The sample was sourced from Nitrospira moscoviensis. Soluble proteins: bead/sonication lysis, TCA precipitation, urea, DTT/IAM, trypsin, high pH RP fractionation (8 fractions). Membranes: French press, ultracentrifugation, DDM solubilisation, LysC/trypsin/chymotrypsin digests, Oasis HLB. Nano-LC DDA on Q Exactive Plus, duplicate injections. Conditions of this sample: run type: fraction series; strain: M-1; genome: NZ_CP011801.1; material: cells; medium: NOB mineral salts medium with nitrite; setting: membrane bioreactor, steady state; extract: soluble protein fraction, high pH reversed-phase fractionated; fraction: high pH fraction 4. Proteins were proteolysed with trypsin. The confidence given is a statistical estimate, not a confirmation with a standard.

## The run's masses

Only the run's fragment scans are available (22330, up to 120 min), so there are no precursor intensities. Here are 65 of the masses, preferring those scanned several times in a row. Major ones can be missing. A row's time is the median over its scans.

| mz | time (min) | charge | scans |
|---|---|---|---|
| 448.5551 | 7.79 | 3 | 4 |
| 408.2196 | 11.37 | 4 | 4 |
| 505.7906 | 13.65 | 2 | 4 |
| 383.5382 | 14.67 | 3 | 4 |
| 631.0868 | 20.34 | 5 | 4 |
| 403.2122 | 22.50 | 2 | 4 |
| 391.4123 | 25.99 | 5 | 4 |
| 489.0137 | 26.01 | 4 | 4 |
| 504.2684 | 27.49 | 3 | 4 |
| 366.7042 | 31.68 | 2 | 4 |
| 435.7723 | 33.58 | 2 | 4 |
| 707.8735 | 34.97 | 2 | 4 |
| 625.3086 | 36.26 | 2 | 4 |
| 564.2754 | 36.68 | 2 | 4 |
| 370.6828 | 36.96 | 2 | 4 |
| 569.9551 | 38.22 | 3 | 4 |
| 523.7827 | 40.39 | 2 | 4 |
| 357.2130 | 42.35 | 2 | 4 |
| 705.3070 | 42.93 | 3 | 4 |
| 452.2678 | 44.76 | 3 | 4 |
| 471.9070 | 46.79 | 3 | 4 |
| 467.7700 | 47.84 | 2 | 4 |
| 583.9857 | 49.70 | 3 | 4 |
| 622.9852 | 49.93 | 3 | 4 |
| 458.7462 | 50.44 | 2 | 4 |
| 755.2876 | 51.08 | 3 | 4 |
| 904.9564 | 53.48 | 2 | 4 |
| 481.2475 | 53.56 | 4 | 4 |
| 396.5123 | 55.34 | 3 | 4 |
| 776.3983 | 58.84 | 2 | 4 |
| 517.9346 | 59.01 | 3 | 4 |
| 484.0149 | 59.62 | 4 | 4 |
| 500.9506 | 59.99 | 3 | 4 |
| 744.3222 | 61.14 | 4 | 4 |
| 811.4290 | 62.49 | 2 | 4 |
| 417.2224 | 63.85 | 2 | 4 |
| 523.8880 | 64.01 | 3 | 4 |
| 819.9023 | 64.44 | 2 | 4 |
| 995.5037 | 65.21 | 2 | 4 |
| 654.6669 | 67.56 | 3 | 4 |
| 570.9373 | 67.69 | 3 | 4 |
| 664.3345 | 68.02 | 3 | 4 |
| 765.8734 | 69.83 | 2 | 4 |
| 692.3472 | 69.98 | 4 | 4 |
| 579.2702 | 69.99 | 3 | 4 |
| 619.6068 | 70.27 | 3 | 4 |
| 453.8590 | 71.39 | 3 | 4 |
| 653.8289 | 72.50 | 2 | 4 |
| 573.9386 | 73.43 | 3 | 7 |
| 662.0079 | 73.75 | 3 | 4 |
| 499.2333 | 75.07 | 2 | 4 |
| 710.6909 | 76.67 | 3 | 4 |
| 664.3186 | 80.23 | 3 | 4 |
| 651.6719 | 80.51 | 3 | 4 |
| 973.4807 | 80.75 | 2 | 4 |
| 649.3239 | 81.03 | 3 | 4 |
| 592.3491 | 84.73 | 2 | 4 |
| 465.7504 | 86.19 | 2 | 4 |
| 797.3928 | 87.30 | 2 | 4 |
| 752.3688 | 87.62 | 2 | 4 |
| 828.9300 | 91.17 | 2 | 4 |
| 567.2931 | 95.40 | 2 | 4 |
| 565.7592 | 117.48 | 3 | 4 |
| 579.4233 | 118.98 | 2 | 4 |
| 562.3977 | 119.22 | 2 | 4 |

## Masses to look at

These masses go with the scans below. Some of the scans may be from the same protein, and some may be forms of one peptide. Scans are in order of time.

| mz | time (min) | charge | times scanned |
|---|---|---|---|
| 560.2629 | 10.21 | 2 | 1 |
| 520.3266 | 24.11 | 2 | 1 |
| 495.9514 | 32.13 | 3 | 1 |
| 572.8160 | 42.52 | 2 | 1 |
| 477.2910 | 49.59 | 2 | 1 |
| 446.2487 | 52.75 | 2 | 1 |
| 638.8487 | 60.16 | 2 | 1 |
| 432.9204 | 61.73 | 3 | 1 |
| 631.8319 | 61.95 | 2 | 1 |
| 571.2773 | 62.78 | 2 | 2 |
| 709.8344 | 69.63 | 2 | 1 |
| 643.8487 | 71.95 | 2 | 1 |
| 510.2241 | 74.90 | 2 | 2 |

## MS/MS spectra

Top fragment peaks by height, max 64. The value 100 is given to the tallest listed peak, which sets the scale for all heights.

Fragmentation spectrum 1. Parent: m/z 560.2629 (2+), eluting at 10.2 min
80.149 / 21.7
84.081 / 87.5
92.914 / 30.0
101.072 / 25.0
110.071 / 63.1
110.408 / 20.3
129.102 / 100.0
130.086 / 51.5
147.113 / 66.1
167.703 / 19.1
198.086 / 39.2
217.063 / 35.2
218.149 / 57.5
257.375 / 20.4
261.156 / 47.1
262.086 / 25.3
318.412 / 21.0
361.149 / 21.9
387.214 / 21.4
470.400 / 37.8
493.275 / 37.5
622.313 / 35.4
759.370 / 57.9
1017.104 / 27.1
Peak labels:
- 129.10: y1-H2O
- 84.08: imm. K-NH3
- 147.11: y1
- 110.07: imm. H
- 759.37: y6
- 218.15: y2
- 130.09: y1-NH3
- 198.09: b2-CH4SO
- 493.28: y4
- 622.31: y5
- 262.09: b2
- 101.07: imm. Q
- 361.15: b3
Top candidate: M(ox)NVHEFQAK
Match probability: 0.99
Source protein: Succinate--CoA ligase [ADP-forming] subunit beta (sucC, A0A0K2G945)

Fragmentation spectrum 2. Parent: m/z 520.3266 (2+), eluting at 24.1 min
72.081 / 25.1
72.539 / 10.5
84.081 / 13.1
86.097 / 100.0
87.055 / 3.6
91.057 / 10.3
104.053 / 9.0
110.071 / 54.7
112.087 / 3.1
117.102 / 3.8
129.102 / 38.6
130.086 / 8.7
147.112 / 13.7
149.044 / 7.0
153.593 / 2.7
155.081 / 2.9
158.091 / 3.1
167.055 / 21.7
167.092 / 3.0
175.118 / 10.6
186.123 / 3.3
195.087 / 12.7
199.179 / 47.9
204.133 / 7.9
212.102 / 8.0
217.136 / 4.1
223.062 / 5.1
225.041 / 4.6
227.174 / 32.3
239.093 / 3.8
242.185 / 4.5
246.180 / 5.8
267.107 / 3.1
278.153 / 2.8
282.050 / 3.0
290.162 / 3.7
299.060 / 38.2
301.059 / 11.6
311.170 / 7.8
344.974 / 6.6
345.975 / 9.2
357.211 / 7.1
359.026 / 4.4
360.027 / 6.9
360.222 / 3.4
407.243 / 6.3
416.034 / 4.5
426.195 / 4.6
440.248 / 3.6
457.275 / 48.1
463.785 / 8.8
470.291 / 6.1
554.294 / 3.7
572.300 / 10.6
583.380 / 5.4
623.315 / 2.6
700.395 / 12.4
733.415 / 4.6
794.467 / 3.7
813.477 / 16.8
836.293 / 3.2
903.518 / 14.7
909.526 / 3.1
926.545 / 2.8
Peak labels:
- 86.10: imm. L/I
- 457.28: y4
- 199.18: a2
- 129.10: y1-H2O
- 227.17: b2
- 72.08: imm. V
- 813.48: y7
- 147.11: y1
- 84.08: imm. K-NH3
- 700.40: y6
- 572.30: y5
- 463.79: y8++
- 130.09: y1-NH3
- 212.10: int PN
- 311.17: int PNV
- 357.21: int LKD
- 407.24: y7++
- 246.18: y2
- 583.38: b5
- 426.20: int DPNV
- 242.19: int LK
- 794.47: b7
- 554.29: y5-H2O
- 440.25: y4-NH3
- 87.06: imm. N
- 360.22: y3
Top candidate: ILLKDPNVK
Match probability: 0.99
Source protein: Succinate--CoA ligase [ADP-forming] subunit beta (sucC, A0A0K2G945)

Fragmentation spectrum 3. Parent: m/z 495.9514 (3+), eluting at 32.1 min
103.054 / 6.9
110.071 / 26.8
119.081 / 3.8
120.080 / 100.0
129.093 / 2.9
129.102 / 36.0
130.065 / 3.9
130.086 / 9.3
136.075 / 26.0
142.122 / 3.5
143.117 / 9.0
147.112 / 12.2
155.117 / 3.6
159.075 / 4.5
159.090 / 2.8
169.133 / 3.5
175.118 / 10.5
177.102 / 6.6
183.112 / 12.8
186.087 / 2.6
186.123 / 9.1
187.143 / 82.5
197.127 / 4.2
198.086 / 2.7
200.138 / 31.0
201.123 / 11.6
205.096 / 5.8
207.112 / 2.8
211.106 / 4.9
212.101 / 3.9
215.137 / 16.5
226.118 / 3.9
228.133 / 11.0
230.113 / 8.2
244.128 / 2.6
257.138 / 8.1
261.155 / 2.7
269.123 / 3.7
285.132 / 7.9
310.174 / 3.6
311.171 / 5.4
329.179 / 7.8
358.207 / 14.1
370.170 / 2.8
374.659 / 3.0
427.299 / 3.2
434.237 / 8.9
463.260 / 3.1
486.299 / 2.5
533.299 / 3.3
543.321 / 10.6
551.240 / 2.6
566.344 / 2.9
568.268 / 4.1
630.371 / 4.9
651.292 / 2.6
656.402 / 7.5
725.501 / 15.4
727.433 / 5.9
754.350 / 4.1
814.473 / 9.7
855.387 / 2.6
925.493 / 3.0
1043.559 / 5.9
Peak labels:
- 187.14: a2
- 129.10: y1-H2O
- 215.14: b2
- 358.21: y3
- 147.11: y1
- 543.32: b5
- 814.47: y8
- 130.09: y1-NH3
- 329.18: b3
- 656.40: y6
- 727.43: y7
- 1043.56: y10
- 311.17: b3-H2O
- 197.13: b2-H2O
- 463.26: y9-NH3++
- 925.49: b9-NH3
- 261.16: y2
- 244.13: y2-NH3
- 486.30: y4
Top candidate: TLNITQSAIGKPNK picked at isotope +1
Match probability: 0.99
Source protein: Pyruvoyl-dependent arginine decarboxylase AaxB (pdaD, A0A0K2GIA2)

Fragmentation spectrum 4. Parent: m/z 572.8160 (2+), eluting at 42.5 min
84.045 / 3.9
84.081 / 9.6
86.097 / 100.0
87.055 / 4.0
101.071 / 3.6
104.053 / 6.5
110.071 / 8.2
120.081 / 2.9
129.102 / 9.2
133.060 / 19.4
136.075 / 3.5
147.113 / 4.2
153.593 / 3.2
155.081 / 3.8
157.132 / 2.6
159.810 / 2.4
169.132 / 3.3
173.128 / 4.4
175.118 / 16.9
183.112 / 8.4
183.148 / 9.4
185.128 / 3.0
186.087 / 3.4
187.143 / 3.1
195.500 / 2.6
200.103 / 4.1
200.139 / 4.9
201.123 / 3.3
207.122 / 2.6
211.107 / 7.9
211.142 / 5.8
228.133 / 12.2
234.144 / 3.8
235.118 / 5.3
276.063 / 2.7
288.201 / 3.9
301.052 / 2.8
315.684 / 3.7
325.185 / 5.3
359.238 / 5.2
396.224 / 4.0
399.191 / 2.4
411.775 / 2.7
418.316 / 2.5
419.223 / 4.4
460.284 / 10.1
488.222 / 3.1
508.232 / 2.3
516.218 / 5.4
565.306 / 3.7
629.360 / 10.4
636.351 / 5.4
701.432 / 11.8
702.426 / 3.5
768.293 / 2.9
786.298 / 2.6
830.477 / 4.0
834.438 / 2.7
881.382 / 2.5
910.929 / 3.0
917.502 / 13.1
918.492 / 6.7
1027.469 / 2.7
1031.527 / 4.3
Peak labels:
- 86.10: imm. L/I
- 175.12: y1
- 917.50: y8
- 228.13: b2
- 701.43: y6
- 460.28: y4
- 211.11: b2-NH3
- 359.24: y3
- 200.14: a2
- 87.06: imm. N
- 84.05: imm. E-H2O
- 288.20: y2
- 101.07: imm. Q
- 185.13: int AL
- 157.13: int AL-CO
Top candidate: LNSEQLTALR
Match probability: 0.99
Source protein: HTH cro/C1-type domain-containing protein (NITMOv2_1394, A0A0K2GA19)

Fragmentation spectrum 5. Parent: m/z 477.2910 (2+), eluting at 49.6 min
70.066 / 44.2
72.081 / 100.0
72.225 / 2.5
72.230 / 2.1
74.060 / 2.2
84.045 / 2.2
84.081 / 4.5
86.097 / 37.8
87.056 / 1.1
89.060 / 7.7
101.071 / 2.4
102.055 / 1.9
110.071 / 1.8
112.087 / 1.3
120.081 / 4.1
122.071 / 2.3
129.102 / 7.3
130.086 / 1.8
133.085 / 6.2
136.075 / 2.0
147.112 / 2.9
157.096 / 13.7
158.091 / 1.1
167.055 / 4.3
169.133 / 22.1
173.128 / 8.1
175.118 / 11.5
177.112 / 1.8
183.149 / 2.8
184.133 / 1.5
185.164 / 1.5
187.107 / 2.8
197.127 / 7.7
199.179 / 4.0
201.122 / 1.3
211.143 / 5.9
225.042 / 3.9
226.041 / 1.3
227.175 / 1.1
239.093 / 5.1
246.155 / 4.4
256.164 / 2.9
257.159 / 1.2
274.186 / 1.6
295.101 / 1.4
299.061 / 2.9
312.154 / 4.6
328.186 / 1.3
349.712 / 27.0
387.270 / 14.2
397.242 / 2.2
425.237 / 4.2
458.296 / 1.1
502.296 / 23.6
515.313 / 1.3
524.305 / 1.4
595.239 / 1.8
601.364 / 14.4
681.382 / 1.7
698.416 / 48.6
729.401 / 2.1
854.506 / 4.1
Peak labels:
- 72.08: imm. V
- 698.42: y6
- 70.07: imm. P
- 86.10: imm. L/I
- 349.71: y6++
- 502.30: y4
- 169.13: int VP-CO
- 601.36: y5
- 387.27: y3
- 157.10: b2
- 175.12: y1
- 197.13: int VP
- 129.10: a2
- 312.15: int PVD
- 425.24: int PVDL
- 854.51: y8
- 256.16: b3
- 274.19: y2
- 524.31: int PVDLV
- 112.09: imm. R-NH3
- 328.19: int VDL
- 257.16: y2-NH3
- 158.09: y1-NH3
Top candidate: VGVPVDLVR
Match probability: 0.99
Source protein: Homoserine dehydrogenase (hom, A0A0K2GJN8)

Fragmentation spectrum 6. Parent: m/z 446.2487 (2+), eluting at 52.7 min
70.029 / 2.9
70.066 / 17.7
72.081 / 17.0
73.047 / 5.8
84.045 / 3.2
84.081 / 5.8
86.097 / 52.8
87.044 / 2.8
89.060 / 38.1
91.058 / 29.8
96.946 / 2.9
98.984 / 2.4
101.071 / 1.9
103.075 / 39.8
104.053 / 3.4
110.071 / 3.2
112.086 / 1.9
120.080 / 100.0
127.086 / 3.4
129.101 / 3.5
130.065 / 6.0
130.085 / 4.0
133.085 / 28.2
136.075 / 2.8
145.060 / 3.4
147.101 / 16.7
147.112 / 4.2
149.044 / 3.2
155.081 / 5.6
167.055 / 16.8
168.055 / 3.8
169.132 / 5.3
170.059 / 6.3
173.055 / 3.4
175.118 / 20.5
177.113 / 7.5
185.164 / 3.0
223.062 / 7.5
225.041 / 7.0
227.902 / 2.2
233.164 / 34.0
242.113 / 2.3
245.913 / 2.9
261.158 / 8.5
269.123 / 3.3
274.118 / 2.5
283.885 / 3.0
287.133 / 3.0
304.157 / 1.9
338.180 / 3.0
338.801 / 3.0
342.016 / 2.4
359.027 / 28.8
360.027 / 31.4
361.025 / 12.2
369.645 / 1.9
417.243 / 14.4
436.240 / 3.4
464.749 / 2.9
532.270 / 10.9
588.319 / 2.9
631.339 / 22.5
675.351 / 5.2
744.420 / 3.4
Peak labels:
- 120.08: imm. F
- 86.10: imm. L/I
- 233.16: a2
- 631.34: y5
- 175.12: y1
- 72.08: imm. V
- 417.24: y3
- 532.27: y4
- 261.16: b2
- 744.42: y6
- 84.05: imm. E-H2O
- 287.13: y2-NH3
- 304.16: y2
- 112.09: imm. R-NH3
Top candidate: FLVDIER
Match probability: 0.99
Source protein: Ribosomal RNA large subunit methyltransferase I (rlmI, A0A0K2GG23)

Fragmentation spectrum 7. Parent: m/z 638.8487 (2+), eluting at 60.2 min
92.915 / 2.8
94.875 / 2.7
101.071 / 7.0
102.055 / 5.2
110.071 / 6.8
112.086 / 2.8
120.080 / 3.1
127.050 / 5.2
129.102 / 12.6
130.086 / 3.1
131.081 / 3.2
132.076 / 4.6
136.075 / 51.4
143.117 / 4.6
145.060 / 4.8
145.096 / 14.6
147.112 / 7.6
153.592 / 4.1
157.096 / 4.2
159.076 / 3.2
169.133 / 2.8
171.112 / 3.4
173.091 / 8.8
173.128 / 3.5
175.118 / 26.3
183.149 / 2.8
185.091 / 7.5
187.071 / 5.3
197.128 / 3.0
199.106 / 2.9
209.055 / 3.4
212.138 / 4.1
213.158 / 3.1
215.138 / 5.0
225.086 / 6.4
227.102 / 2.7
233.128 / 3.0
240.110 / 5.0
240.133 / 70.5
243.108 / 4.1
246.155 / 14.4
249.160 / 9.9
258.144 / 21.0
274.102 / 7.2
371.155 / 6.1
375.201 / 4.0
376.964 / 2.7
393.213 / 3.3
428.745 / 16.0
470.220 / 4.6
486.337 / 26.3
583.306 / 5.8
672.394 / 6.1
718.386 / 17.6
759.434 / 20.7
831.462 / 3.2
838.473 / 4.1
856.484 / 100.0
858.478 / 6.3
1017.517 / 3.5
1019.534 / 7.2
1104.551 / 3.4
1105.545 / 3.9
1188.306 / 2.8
Peak labels:
- 856.48: y8
- 240.13: b3-H2O
- 136.08: imm. Y
- 175.12: y1
- 486.34: y4
- 258.14: b3
- 759.43: y7
- 428.75: y8++
- 185.09: int PS
- 274.10: int SAD
- 672.39: y6
- 371.16: int PSAD
- 583.31: int PSADVL
- 187.07: int AD
- 127.05: b2-H2O
- 145.06: b2
- 470.22: int PSADV
- 157.10: int PS-CO
- 838.47: y8-H2O
- 159.08: int SA
- 131.08: int SA-CO
- 213.16: int VL
- 112.09: imm. R-NH3
Top candidate: GSLYPSADVLVR
Match probability: 0.99
Source protein: HTH cro/C1-type domain-containing protein (NITMOv2_1394, A0A0K2GA19)

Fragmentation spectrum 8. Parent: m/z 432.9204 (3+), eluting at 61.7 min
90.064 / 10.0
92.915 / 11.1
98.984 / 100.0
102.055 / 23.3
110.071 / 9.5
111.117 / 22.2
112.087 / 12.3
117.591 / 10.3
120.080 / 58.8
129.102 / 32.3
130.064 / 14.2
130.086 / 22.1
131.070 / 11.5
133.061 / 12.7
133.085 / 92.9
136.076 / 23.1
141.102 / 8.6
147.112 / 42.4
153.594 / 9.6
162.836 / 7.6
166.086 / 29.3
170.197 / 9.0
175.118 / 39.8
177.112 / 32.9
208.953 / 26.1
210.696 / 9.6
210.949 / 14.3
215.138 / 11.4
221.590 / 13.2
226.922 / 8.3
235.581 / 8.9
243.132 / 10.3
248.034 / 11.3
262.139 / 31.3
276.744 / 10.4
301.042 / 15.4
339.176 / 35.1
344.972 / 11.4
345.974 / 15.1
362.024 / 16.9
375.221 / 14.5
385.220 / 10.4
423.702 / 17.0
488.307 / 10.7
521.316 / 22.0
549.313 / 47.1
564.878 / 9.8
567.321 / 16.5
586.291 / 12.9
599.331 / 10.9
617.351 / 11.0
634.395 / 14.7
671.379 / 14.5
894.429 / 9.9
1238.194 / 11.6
Peak labels:
- 549.31: b5-H2O
- 147.11: y1
- 339.18: b3-H2O
- 129.10: y1-H2O
- 262.14: y2
- 102.06: a1
- 130.09: y1-NH3
- 567.32: b5
- 375.22: y3
- 112.09: imm. R-NH3
- 617.35: y5
- 599.33: y5-H2O
- 488.31: y4
Top candidate: EARPLLELLDK
Match probability: 0.99
Source protein: HTH cro/C1-type domain-containing protein (NITMOv2_1394, A0A0K2GA19)

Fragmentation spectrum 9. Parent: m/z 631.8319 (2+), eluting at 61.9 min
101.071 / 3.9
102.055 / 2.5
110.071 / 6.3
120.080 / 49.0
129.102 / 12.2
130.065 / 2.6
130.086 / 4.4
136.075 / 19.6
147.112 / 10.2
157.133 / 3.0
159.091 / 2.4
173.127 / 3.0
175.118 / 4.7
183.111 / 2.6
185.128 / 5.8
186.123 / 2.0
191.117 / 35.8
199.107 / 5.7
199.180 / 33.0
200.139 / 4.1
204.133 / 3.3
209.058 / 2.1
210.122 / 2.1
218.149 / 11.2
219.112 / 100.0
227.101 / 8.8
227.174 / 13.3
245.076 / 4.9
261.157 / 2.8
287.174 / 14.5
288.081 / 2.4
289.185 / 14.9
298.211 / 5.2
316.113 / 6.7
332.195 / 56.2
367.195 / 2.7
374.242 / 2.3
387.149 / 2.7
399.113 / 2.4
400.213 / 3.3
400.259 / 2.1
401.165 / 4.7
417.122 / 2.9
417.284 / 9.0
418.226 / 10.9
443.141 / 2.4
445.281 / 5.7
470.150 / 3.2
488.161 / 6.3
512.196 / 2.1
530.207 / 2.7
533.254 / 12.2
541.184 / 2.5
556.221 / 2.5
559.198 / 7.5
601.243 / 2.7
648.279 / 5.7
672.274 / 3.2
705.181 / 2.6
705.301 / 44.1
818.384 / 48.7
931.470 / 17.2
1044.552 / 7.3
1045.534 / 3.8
Peak labels:
- 219.11: b2
- 332.20: b3
- 120.08: imm. F
- 818.38: y8
- 705.30: y7
- 191.12: a2
- 199.18: int LI-CO
- 931.47: y9
- 289.19: y3
- 227.17: int LI
- 129.10: y1-H2O
- 533.25: y5
- 218.15: y2
- 418.23: y4
- 147.11: y1
- 417.28: a4
- 1044.55: y10
- 316.11: int DEA
- 185.13: int AL
- 648.28: y6
- 445.28: b4
- 298.21: int ALI
- 245.08: int DE
- 401.17: int IGDD
- 130.09: y1-NH3
- 200.14: y2-H2O
- 400.21: y4-H2O
- 157.13: int AL-CO
- 417.12: int GDDE
- 387.15: int DEAA
- 102.06: imm. E
- 288.08: int GDD
Top candidate: FALIIGDDEAAK
Match probability: 0.99
Source protein: Histidine--tRNA ligase (hisS, A0A0K2GJW2)

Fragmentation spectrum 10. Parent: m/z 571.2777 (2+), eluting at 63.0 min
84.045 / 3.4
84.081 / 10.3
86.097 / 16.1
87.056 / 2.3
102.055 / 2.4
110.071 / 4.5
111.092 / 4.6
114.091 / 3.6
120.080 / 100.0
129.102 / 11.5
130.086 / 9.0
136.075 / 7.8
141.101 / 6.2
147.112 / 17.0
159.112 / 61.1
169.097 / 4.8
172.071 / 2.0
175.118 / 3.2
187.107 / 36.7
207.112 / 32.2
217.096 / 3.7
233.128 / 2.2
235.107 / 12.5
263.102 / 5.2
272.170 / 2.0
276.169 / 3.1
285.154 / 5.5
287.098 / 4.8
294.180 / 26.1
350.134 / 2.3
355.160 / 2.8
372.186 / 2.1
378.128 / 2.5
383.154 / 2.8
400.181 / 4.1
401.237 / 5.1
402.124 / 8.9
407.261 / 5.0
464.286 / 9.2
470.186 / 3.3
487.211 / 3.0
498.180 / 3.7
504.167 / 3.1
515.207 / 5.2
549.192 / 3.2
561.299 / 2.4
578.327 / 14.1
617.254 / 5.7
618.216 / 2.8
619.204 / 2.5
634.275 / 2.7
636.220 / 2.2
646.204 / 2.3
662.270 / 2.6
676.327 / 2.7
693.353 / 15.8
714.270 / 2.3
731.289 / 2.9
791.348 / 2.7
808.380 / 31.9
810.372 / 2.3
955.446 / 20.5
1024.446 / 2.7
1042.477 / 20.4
Peak labels:
- 120.08: imm. F
- 159.11: a2
- 187.11: b2
- 207.11: int SF-CO
- 808.38: y7
- 294.18: y2
- 955.45: y8
- 1042.48: y9
- 147.11: y1
- 86.10: imm. L/I
- 693.35: y6
- 578.33: y5
- 235.11: int SF
- 129.10: y1-H2O
- 84.08: imm. K-NH3
- 464.29: y4
- 130.09: y1-NH3
- 402.12: int DDNG
- 285.15: int NGL
- 263.10: int FD
- 407.26: y3
- 287.10: int DNG
- 169.10: b2-H2O
- 400.18: int DNGL
- 217.10: int SF-H2O
- 276.17: y2-H2O
- 676.33: y6-NH3
- 791.35: y7-NH3
- 378.13: int FDD
- 561.30: y5-NH3
- 87.06: imm. N
- 350.13: int SFD
- 172.07: int NG
Top candidate: VSFDDNGLFK
Match probability: 0.99
Source protein: Succinate--CoA ligase [ADP-forming] subunit beta (sucC, A0A0K2G945)

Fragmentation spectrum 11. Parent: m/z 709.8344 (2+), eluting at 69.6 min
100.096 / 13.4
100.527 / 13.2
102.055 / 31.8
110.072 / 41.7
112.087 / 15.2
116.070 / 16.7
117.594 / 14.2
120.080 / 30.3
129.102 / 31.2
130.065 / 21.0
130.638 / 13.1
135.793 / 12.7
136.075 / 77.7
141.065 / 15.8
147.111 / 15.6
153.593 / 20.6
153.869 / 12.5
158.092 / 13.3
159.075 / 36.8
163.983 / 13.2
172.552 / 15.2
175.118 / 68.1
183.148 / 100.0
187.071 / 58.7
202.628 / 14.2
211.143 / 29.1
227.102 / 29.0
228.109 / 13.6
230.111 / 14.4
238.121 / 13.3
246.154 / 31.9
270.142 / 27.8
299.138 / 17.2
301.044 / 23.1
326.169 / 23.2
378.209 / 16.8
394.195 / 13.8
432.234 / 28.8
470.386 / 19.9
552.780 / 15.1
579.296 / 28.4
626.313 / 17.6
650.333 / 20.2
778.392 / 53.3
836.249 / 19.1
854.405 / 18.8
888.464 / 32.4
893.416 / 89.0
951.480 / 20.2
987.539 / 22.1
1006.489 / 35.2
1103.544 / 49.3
Peak labels:
- 893.42: y7
- 175.12: y1
- 187.07: b2
- 778.39: y6
- 1103.54: y9
- 159.08: a2
- 1006.49: y8
- 246.15: y2
- 102.06: imm. E
- 120.08: imm. F
- 432.23: y3
- 579.30: y4
- 326.17: int PID
- 650.33: y5
- 112.09: imm. R-NH3
- 158.09: y1-NH3
Top candidate: ADEPIDQAFWAR
Match probability: 0.99
Source protein: Ribosomal RNA large subunit methyltransferase I (rlmI, A0A0K2GG23)

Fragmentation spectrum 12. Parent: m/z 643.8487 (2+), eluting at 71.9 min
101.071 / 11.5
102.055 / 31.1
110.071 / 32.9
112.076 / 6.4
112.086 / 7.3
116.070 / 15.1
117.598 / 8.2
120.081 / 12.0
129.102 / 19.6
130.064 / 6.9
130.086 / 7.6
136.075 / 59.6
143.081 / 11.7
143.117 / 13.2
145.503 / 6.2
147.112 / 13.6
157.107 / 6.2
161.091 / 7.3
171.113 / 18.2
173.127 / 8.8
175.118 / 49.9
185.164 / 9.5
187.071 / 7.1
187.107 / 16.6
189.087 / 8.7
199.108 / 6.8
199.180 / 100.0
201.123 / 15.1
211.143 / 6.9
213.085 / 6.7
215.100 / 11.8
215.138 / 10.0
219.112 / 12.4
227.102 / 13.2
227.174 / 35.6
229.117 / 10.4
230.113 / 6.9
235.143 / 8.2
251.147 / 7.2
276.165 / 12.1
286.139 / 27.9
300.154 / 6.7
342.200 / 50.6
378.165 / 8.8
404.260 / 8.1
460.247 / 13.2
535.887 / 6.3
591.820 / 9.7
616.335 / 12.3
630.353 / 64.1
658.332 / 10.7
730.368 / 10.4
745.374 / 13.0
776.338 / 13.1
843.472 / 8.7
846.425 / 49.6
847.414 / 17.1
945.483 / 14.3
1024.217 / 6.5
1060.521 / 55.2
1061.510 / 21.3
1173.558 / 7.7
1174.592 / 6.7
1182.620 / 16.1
Peak labels:
- 199.18: a2
- 630.35: y6
- 1060.52: y10
- 342.20: b3
- 175.12: y1
- 846.43: y8
- 227.17: b2
- 286.14: int DGL
- 945.48: y9
- 460.25: y4
- 745.37: y7
- 112.09: imm. R-NH3
- 157.11: y1-H2O
Top candidate: ILDVTDGLGLDR
Match probability: 0.99
Source protein: Uncharacterized protein (NITMOv2_1697, A0A0K2GBY0)

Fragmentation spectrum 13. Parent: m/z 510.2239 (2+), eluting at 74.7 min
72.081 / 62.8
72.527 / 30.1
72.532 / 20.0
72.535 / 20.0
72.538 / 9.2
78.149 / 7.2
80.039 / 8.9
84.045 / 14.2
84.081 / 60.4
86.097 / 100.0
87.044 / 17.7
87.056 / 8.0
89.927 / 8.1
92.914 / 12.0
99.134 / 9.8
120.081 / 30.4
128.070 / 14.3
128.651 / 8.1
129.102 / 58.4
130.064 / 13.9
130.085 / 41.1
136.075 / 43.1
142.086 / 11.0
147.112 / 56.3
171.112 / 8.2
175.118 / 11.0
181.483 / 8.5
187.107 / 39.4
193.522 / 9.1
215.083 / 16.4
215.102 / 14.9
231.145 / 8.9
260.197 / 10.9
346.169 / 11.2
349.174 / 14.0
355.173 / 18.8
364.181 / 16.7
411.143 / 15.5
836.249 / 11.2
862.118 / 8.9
Peak labels: none made
Top candidate: not identified

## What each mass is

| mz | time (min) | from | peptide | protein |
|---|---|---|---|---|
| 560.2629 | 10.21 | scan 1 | M(ox)NVHEFQAK | sucC |
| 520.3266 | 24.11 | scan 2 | ILLKDPNVK | sucC |
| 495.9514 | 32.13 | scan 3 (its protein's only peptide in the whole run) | TLNITQSAIGKPNK picked at isotope +1 | pdaD (rests on one peptide) |
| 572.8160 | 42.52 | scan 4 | LNSEQLTALR | HTH cro/C1-type domain-containing protein (A0A0K2GA19) |
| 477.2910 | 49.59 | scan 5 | VGVPVDLVR | hom |
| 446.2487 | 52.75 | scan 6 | FLVDIER | rlmI |
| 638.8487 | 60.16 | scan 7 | GSLYPSADVLVR | HTH cro/C1-type domain-containing protein (A0A0K2GA19) |
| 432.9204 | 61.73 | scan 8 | EARPLLELLDK | HTH cro/C1-type domain-containing protein (A0A0K2GA19) |
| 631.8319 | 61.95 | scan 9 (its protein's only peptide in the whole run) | FALIIGDDEAAK | hisS (rests on one peptide) |
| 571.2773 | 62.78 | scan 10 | VSFDDNGLFK | sucC |
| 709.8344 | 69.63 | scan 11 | ADEPIDQAFWAR | rlmI |
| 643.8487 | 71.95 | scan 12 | ILDVTDGLGLDR | Uncharacterized protein (A0A0K2GBY0) |
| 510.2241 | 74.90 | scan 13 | unknown | - |

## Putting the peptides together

- Scans 1, 2 and 10: 3 peptides of Succinate--CoA ligase [ADP-forming] subunit beta (sucC, A0A0K2G945). These scans cover residues 1-9, 219-228 and 307-315 of its 392 residues.
- Scans 4, 7 and 8: 3 peptides of HTH cro/C1-type domain-containing protein (NITMOv2_1394, A0A0K2GA19). These scans cover residues 38-49 and 96-116 of its 156 residues.
- Scans 6 and 11: 2 peptides of Ribosomal RNA large subunit methyltransferase I (rlmI, A0A0K2GG23). These scans cover residues 74-85 and 193-199 of its 396 residues.